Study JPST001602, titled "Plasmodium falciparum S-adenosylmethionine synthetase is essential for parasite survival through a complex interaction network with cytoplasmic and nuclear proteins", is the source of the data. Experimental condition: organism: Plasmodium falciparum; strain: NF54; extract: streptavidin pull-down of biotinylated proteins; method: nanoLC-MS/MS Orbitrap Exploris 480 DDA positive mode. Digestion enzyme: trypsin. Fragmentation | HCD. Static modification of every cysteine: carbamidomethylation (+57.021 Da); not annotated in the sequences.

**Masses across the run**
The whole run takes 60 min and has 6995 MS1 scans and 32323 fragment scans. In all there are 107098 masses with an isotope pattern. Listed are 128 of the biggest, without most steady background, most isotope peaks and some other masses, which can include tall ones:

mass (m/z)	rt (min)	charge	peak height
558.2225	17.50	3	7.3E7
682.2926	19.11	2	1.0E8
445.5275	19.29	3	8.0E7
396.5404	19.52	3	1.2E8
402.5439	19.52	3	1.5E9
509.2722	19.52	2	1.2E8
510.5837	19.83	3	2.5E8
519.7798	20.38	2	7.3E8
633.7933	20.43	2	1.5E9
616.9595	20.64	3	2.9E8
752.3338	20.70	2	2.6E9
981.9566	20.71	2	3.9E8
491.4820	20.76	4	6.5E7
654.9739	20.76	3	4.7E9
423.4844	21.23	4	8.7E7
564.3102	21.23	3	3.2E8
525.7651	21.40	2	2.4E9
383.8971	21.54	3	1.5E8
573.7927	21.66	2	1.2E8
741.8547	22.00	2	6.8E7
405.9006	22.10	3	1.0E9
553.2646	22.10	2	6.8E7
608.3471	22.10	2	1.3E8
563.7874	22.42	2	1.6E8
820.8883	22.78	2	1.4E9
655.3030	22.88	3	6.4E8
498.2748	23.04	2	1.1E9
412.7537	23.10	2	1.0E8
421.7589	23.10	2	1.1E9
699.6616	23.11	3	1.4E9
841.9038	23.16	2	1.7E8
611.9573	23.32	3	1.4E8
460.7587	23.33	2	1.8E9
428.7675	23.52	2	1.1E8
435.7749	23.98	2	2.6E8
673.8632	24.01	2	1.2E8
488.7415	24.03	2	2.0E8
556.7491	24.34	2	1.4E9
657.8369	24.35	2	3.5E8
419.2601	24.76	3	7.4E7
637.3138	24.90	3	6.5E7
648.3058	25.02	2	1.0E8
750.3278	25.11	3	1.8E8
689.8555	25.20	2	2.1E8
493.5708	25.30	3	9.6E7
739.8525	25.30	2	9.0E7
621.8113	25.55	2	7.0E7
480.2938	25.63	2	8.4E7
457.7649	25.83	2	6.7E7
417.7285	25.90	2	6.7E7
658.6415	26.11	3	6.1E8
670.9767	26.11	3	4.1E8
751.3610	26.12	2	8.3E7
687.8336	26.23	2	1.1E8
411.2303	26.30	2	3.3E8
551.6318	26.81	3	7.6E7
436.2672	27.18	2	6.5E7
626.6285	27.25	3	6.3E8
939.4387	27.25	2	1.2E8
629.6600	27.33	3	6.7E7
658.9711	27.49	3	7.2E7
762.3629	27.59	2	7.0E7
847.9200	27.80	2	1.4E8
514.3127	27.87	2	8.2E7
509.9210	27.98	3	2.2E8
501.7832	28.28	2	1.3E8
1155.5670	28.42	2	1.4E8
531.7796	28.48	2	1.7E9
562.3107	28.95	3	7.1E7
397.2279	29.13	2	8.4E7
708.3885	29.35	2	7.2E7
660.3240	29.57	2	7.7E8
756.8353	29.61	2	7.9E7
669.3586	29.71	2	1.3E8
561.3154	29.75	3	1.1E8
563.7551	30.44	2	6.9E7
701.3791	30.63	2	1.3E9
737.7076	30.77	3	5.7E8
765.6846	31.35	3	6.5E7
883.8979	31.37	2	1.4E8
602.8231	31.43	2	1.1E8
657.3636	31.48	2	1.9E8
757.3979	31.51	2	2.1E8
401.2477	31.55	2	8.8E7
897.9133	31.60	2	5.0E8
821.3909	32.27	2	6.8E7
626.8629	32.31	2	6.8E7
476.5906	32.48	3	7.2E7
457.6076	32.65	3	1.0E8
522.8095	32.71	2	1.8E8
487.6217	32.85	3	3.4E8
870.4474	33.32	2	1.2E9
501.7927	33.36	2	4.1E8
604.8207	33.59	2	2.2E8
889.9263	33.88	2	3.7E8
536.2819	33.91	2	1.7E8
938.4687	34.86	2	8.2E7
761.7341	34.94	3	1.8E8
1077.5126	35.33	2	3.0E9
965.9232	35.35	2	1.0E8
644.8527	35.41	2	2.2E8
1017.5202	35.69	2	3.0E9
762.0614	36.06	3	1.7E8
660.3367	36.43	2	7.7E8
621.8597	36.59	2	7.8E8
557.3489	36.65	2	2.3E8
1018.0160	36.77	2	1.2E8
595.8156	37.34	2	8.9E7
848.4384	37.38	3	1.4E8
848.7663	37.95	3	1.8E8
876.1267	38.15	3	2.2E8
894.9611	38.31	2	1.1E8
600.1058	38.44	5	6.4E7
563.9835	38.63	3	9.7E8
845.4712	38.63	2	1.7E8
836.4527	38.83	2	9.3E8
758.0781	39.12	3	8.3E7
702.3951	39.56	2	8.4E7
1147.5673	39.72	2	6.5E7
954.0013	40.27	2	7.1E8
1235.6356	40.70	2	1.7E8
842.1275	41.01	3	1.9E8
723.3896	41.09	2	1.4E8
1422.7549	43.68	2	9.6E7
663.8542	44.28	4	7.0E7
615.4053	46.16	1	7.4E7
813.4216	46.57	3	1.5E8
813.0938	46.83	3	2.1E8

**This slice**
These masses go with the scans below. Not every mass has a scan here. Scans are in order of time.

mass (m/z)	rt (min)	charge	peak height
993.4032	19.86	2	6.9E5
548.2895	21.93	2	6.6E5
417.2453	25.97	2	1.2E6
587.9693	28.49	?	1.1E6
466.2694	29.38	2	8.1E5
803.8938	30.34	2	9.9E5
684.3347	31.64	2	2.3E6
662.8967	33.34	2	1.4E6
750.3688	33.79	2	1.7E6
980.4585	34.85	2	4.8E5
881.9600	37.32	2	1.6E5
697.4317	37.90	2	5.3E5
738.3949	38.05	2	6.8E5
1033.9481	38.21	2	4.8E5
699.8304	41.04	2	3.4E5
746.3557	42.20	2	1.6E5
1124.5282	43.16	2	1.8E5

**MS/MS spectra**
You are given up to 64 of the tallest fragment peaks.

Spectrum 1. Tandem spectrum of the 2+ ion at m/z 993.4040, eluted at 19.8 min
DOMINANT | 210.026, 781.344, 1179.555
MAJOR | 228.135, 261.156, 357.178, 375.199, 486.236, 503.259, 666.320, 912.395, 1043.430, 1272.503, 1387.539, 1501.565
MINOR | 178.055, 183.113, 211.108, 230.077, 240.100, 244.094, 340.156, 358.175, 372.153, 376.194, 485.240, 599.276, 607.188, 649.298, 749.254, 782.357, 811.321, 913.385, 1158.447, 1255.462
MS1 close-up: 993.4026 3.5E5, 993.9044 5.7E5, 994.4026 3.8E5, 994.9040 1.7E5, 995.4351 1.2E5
Ions assigned: [(211.11, "b2-NH3"), (228.14, "b2"), (230.08, "internal ND"), (244.09, "internal NE"), (261.16, "y2"), (340.16, "b3-NH3"), (357.18, "b3"), (358.18, "y3-NH3"), (372.15, "internal NEQ"), (375.20, "y3"), (485.24, "b4"), (486.24, "y4-NH3"), (503.26, "y4"), (599.28, "b5"), (649.30, "y5-NH3"), (666.32, "y5"), (781.34, "y6"), (811.32, "b7-NH3"), (912.40, "y7"), (1043.43, "y8"), (1158.45, "y9"), (1255.46, "y10-NH3"), (1272.50, "y10"), (1387.54, "y11"), (1501.57, "y12")]
Leading candidate: LNEQNDNDMMDYQNNK
Assignment confidence: very high, 99%

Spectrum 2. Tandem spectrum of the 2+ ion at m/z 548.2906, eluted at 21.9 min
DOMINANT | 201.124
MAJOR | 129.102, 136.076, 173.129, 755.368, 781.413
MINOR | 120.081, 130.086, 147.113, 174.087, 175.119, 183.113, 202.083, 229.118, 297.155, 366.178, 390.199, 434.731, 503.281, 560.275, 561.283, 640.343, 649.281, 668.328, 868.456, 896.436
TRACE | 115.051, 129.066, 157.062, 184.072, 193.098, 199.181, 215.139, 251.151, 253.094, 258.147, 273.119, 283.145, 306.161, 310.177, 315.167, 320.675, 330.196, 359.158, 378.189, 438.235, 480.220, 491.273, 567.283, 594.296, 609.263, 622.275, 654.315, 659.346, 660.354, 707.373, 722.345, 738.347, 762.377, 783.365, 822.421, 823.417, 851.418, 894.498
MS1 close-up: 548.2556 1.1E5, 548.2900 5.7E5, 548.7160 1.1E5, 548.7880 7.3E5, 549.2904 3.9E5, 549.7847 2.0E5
Ions assigned: [(129.10, "y1-H2O"), (130.09, "y1-NH3"), (136.08, "Y immonium"), (147.11, "y1"), (174.09, "a2"), (184.07, "b2-H2O"), (202.08, "b2"), (297.16, "b3-H2O"), (310.18, "y2"), (315.17, "b3"), (359.16, "internal TEQ"), (438.24, "y3"), (491.27, "y8(2+)"), (567.28, "y4"), (668.33, "y5"), (781.41, "y6"), (894.50, "y7")]
Leading candidate: NSILTEQYK
Assignment confidence: very high, 99%

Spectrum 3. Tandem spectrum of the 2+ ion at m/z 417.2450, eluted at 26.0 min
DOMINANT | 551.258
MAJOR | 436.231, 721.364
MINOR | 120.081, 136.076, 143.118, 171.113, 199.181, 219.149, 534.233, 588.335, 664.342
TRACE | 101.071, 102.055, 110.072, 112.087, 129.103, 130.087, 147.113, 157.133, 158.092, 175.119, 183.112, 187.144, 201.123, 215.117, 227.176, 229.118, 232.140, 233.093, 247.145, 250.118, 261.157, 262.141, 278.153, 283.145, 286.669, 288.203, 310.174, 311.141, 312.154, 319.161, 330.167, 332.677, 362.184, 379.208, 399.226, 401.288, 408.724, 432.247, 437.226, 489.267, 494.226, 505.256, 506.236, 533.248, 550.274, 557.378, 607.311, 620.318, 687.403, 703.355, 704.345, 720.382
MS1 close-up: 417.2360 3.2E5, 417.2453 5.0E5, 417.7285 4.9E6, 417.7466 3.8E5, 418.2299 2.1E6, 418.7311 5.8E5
Ions assigned: [(102.06, "E immonium"), (129.10, "y1-H2O"), (130.09, "y1-NH3"), (147.11, "y1"), (199.18, "a2"), (227.18, "b2"), (278.15, "y2"), (494.23, "y4"), (607.31, "y5")]
Leading candidate: LILSEMK
Assignment confidence: low, 60%
Other possibilities: IIETVMK (very low, 5%)
Apparently also in the isolation window: LGINGFGR [z=2] - b2 171.11, y1 175.12, y2 232.14, y3 379.21, y4 436.23, y5 550.27, y7 720.38

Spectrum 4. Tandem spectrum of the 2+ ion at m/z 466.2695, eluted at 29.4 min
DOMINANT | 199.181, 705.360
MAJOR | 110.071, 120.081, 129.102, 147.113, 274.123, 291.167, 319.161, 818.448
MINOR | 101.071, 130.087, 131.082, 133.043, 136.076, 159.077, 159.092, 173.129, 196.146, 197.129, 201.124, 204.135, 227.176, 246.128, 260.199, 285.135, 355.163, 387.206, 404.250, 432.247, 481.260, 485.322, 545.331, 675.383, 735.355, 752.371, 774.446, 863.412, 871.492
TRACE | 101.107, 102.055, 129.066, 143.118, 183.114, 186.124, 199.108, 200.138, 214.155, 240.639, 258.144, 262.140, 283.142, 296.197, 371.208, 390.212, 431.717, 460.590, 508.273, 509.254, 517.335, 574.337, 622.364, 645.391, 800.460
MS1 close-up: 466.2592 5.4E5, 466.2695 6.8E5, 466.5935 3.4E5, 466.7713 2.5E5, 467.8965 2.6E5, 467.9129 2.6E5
Ions assigned: [(101.11, "K immonium"), (129.10, "y1-H2O"), (130.09, "y1-NH3"), (133.04, "C(cam) immonium"), (147.11, "y1"), (199.18, "a2"), (227.18, "b2"), (262.14, "y2"), (319.16, "y3"), (387.21, "b3"), (432.25, "y4"), (545.33, "y5"), (705.36, "y6"), (818.45, "y7")]
Leading candidate: LLCLIGDK
Assignment confidence: very high, 99%

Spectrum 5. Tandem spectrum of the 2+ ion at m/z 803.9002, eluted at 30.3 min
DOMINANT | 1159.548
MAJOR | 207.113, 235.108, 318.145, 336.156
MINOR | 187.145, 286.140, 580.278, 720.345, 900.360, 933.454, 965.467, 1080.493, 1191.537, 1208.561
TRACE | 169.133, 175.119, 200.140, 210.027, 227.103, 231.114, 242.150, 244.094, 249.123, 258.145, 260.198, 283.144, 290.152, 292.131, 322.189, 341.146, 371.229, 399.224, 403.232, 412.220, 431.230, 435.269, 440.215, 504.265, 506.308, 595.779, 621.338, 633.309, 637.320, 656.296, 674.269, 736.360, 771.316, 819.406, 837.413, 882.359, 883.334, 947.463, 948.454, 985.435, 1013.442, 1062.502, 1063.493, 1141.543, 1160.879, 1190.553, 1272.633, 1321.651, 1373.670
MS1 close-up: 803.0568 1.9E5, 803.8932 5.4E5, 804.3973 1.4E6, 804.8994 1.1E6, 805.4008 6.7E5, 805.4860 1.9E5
Ions assigned: [(175.12, "y1"), (258.15, "a3"), (286.14, "b3"), (322.19, "y2"), (371.23, "a4"), (399.22, "b4"), (435.27, "y3"), (506.31, "y4"), (595.78, "y10-H2O(2+)"), (621.34, "y5"), (736.36, "y6"), (819.41, "y7-H2O"), (837.41, "y7"), (947.46, "y8-H2O"), (948.45, "y8-NH3"), (965.47, "y8"), (1062.50, "y9-H2O"), (1080.49, "y9"), (1190.55, "y10-H2O"), (1191.54, "y10-NH3"), (1208.56, "y10"), (1321.65, "y11")]
Leading candidate: GDIIQDQTDDAIFR
Assignment confidence: high, 90%

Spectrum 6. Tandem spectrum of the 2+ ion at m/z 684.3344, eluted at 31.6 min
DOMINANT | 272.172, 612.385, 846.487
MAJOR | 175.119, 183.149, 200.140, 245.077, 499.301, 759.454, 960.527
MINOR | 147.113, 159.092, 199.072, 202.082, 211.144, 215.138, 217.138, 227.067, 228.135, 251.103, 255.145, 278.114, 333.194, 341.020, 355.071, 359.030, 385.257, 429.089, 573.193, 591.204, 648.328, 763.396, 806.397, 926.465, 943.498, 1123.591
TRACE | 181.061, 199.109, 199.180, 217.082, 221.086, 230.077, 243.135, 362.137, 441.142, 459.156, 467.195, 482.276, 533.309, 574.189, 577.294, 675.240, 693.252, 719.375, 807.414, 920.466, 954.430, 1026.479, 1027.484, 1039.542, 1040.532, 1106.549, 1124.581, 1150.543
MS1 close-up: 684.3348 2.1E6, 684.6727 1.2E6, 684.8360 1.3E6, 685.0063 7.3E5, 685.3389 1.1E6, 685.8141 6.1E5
Ions assigned: [(175.12, "y1"), (183.15, "internal IP-CO"), (200.14, "internal IN-CO"), (202.08, "internal NS"), (211.14, "internal IP"), (217.08, "a2"), (227.07, "b2-H2O"), (228.14, "internal IN"), (245.08, "b2"), (255.15, "y2-NH3"), (272.17, "y2"), (278.11, "internal YN"), (385.26, "y3"), (482.28, "y4-NH3"), (499.30, "y4"), (591.20, "b5-H2O"), (612.39, "y5"), (759.45, "y6"), (846.49, "y7"), (943.50, "y8-NH3"), (960.53, "y8"), (1123.59, "y9")]
Leading candidate: EDYNSFINIPR
Assignment confidence: very high, 99%

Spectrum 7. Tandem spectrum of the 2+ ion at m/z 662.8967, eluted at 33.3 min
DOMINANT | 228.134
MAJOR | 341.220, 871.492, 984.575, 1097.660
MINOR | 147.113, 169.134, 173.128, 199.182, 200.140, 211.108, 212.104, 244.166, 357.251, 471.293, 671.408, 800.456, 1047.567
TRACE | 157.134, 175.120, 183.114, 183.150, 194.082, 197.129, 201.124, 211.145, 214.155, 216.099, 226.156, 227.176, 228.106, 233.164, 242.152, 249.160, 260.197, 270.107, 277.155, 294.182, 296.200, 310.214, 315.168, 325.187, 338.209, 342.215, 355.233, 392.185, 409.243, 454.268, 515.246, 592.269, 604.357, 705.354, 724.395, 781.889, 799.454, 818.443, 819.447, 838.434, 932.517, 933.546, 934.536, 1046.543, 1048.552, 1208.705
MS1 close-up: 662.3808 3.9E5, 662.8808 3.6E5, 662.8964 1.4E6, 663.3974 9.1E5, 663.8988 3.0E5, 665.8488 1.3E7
Ions assigned: [(147.11, "y1"), (173.13, "internal SI-CO"), (183.11, "internal SI-H2O"), (183.15, "internal PI-CO"), (199.18, "internal LL-CO"), (200.14, "a2"), (201.12, "internal SI"), (211.11, "b2-NH3"), (211.15, "internal PI"), (212.10, "internal NP"), (214.16, "internal QL-CO"), (227.18, "internal LL"), (228.13, "b2"), (242.15, "internal QL"), (260.20, "y2"), (315.17, "internal SIN"), (325.19, "internal INP"), (341.22, "b3"), (355.23, "internal QLL"), (357.25, "y3"), (454.27, "y4-NH3"), (471.29, "y4"), (604.36, "y11-H2O(2+)"), (671.41, "y6"), (724.40, "b7-NH3"), (800.46, "y7"), (871.49, "y8"), (984.58, "y9"), (1097.66, "y10")]
Leading candidate: VQLLAESINPIK
Assignment confidence: very high, 99%

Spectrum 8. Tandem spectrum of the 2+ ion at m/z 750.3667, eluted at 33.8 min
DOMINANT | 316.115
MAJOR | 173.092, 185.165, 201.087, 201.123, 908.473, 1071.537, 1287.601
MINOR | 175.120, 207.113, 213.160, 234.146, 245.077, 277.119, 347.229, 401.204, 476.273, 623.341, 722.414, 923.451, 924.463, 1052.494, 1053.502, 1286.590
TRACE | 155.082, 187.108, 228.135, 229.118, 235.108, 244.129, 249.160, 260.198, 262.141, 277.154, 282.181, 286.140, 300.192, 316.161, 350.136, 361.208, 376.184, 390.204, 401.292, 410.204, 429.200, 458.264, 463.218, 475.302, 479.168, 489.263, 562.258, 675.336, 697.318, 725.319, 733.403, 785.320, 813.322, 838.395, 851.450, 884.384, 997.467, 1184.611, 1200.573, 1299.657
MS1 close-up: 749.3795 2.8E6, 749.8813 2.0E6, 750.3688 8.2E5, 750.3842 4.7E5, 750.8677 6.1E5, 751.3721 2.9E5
Ions assigned: [(173.09, "a2"), (201.09, "b2"), (201.12, "internal IS"), (229.12, "internal DI"), (234.15, "y2"), (245.08, "internal ED"), (249.16, "internal IY-CO"), (277.12, "internal FE"), (277.15, "internal IY"), (286.14, "internal GEV"), (316.12, "b3"), (347.23, "y3"), (350.14, "internal YGE"), (390.20, "internal FEI"), (401.20, "a4"), (429.20, "b4"), (458.26, "y4-H2O"), (463.22, "internal IYGE"), (476.27, "y4"), (623.34, "y5"), (722.41, "y6"), (851.45, "y7"), (908.47, "y8"), (1071.54, "y9"), (1184.61, "y10"), (1299.66, "y11")]
Leading candidate: AEDIYGEVFEISK
Assignment confidence: very high, 99%

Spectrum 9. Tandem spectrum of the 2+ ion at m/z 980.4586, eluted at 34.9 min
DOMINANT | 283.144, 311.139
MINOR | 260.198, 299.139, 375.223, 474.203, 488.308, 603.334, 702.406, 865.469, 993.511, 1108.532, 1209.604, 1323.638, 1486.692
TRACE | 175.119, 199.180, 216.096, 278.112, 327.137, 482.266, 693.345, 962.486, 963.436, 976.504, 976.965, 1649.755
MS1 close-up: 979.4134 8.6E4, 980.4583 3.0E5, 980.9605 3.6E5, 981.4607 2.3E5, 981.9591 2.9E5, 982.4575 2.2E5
Ions assigned: [(216.10, "internal NT"), (260.20, "y2"), (278.11, "internal YN"), (283.14, "a2"), (311.14, "b2"), (375.22, "y3"), (474.20, "b3"), (488.31, "y4"), (603.33, "y5"), (702.41, "y6"), (865.47, "y7"), (976.50, "y8-NH3"), (993.51, "y8"), (1108.53, "y9"), (1209.60, "y10"), (1323.64, "y11"), (1486.69, "y12"), (1649.76, "y13")]
Leading candidate: YFYYNTDQYVDLDLK
Assignment confidence: very high, 99%

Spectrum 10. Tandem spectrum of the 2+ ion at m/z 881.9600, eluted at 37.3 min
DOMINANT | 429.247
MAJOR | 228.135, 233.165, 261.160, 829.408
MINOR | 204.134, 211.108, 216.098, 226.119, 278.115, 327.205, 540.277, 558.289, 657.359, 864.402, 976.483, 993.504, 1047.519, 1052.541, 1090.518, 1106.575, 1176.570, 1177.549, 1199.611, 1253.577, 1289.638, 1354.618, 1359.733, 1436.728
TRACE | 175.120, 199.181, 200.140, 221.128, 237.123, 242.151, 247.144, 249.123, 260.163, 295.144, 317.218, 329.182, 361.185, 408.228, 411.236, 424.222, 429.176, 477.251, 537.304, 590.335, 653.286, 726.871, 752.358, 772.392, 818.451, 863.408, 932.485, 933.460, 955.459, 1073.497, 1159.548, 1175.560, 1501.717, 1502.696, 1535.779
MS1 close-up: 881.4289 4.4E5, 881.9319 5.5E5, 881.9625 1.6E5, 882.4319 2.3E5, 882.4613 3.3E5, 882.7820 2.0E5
Ions assigned: [(200.14, "a2"), (211.11, "b2-NH3"), (228.14, "b2"), (317.22, "y3"), (327.21, "b3"), (477.25, "y4"), (590.34, "y5"), (818.45, "y7"), (932.49, "y8"), (1047.52, "y9"), (1159.55, "y10-NH3"), (1176.57, "y10"), (1289.64, "y11"), (1436.73, "y12"), (1535.78, "y13")]
Leading candidate: VQVFIEN[+0.9840]NDILCGLK
Assignment confidence: low, 55%
Other possibilities: VQVFIENN[+0.9840]DILCGLK (low, 45%)

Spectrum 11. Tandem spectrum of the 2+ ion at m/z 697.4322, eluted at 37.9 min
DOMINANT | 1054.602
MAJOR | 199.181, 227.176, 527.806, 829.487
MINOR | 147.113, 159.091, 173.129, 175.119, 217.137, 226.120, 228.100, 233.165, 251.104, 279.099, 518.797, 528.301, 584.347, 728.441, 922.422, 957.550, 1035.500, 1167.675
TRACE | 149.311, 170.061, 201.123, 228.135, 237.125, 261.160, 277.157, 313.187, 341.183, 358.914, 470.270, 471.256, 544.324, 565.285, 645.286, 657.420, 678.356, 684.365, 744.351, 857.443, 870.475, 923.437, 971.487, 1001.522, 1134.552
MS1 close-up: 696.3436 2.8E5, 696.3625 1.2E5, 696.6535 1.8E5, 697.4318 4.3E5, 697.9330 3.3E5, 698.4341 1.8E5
Ions assigned: [(175.12, "y1"), (199.18, "a2"), (226.12, "internal PQ"), (227.18, "b2"), (228.14, "internal LN"), (470.27, "y9-H2O(2+)"), (518.80, "y10-H2O(2+)"), (527.81, "y10(2+)"), (544.32, "y5"), (584.35, "y11(2+)"), (728.44, "y7"), (829.49, "y8"), (957.55, "y9"), (1054.60, "y10"), (1167.68, "y11")]
Leading candidate: IILPQTALNALAR
Assignment confidence: very high, 99%

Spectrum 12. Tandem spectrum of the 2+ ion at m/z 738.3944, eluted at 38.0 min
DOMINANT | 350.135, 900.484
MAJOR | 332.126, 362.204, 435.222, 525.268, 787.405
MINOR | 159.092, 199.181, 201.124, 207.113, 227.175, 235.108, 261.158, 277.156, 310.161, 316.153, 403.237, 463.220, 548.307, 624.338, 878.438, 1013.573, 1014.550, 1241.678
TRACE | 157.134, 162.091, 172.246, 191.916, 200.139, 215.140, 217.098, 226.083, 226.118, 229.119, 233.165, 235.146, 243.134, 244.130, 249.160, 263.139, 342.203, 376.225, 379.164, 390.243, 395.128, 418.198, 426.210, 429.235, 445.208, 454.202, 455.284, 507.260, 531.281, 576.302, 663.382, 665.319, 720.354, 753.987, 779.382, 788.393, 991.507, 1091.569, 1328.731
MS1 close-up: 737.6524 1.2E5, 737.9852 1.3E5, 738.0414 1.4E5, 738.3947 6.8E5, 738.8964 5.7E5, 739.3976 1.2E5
Ions assigned: [(199.18, "internal LI-CO"), (201.12, "internal DL-CO"), (207.11, "a2"), (217.10, "b2-H2O"), (227.18, "internal LI"), (229.12, "internal DL"), (235.11, "b2"), (235.15, "internal YV-CO"), (244.13, "y2-NH3"), (249.16, "internal LY-CO"), (261.16, "y2"), (263.14, "internal YV"), (277.16, "internal LY"), (316.15, "internal SDL"), (332.13, "b3-H2O"), (342.20, "internal DLI"), (350.14, "b3"), (362.20, "y3"), (376.23, "internal LYV"), (379.16, "internal YTN"), (390.24, "internal ILY"), (429.24, "internal SDLI"), (435.22, "a4"), (445.21, "b4-H2O"), (455.28, "internal DLIL"), (463.22, "b4"), (507.26, "y4-H2O"), (525.27, "y4"), (548.31, "a5"), (576.30, "b5"), (624.34, "y5"), (787.41, "y6"), (900.48, "y7"), (1013.57, "y8"), (1241.68, "y10")]
Leading candidate: FSDLILYVYTNK
Assignment confidence: very high, 99%

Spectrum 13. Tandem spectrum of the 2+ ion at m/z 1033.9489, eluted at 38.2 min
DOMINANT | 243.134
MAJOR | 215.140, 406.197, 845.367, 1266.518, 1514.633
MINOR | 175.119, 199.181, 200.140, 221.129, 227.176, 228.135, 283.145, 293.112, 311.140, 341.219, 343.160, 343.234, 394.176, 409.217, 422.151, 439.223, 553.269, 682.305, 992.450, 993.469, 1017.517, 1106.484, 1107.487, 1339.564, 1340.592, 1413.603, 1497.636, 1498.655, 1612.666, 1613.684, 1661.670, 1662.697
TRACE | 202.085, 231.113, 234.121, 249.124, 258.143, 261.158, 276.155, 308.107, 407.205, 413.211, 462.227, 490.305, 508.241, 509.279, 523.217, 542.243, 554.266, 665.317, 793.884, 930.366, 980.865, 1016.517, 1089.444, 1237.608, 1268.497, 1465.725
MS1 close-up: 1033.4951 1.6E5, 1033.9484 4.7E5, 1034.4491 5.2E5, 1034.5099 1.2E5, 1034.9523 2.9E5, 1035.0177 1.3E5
Ions assigned: [(215.14, "a2"), (221.13, "internal FT-CO"), (231.11, "internal FT-H2O"), (243.13, "b2"), (249.12, "internal FT"), (258.14, "y2-H2O"), (276.16, "y2"), (283.15, "internal YF-CO"), (293.11, "internal EY"), (308.11, "internal FC"), (311.14, "internal YF"), (406.20, "b3"), (422.15, "internal FCN"), (439.22, "y3"), (553.27, "b4"), (682.31, "y5"), (845.37, "y6"), (992.45, "y7"), (1089.44, "y8-NH3"), (1106.48, "y8"), (1107.49, "y8 isotope"), (1266.52, "y9"), (1413.60, "y10"), (1514.63, "b11"), (1661.67, "y12")]
Leading candidate: LEYFTFCNFYENYEK
Assignment confidence: very high, 99%

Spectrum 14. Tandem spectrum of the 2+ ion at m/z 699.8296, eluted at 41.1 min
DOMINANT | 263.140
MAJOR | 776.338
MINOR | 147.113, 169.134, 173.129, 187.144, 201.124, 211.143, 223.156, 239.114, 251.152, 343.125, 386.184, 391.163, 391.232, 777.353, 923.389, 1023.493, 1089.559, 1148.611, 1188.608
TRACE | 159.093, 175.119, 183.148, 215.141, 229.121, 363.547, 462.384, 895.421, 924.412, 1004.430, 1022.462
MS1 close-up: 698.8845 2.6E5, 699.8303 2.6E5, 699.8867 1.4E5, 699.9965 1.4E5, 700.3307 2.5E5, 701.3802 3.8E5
Ions assigned: [(239.11, "b2"), (263.14, "y2"), (386.18, "b3"), (391.16, "internal FEN"), (776.34, "b6"), (1022.46, "b8")]
Leading candidate: THFENFFVNPF
Assignment confidence: very high, 99%

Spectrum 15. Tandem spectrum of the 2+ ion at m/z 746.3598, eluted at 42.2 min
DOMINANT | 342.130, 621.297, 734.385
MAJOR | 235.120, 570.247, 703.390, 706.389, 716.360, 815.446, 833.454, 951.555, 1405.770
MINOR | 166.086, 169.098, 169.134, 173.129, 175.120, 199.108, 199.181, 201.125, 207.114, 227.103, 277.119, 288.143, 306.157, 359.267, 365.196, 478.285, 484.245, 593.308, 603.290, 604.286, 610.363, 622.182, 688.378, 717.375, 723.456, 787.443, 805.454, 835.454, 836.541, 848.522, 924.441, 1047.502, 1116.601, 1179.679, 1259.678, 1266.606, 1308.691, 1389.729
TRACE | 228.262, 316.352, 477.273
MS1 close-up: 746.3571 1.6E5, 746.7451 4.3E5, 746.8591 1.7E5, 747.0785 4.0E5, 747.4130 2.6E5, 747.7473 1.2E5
Ions assigned: [(175.12, "y1"), (201.13, "a2"), (478.29, "y3"), (593.31, "y4"), (621.30, "b5")]
Leading candidate: DLYTQFMDRFR
Assignment confidence: very low, 30%
Apparently also in the isolation window: HPALSDIVPEDIDILNHLVK [z=3] - b2 235.12, b3 306.16, y3 359.27, y5 610.36, y6 723.46, b7 734.39, b8 833.45, y7 836.54, y10 1179.68, y12 1405.77

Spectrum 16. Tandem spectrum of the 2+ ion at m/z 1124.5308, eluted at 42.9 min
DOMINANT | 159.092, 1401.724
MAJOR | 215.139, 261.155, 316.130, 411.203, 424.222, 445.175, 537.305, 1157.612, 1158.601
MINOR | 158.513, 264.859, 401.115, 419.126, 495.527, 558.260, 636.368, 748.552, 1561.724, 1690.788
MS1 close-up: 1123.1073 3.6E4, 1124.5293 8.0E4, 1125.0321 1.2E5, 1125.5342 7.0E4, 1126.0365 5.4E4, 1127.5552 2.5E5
Ions assigned: [(159.09, "W immonium"), (215.14, "a2"), (261.16, "y2"), (316.13, "internal WE"), (401.12, "internal EEC-H2O"), (411.20, "b3-H2O"), (419.13, "internal EEC"), (424.22, "y3"), (445.18, "internal WEE"), (537.31, "y4"), (558.26, "b4"), (636.37, "y5"), (1157.61, "y9"), (1401.72, "y11"), (1561.72, "y12"), (1690.79, "y13")]
Leading candidate: EIWEECPFPFNYVIYNK
Assignment confidence: very high, 99%

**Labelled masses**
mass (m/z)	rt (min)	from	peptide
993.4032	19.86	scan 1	LNEQNDNDMMDYQNNK
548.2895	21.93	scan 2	NSILTEQYK
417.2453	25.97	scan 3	LILSEMK (uncertain)
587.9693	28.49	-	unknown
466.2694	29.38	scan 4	LLCLIGDK
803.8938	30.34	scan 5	GDIIQDQTDDAIFR
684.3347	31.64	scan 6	EDYNSFINIPR
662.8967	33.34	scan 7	VQLLAESINPIK
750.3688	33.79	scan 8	AEDIYGEVFEISK
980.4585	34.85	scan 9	YFYYNTDQYVDLDLK
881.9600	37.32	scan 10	VQVFIEN[+0.9840]NDILCGLK (site uncertain)
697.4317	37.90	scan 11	IILPQTALNALAR
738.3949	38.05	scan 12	FSDLILYVYTNK
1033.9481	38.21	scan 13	LEYFTFCNFYENYEK
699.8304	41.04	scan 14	THFENFFVNPF
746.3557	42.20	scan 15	DLYTQFMDRFR (only a guess)
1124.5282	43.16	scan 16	EIWEECPFPFNYVIYNK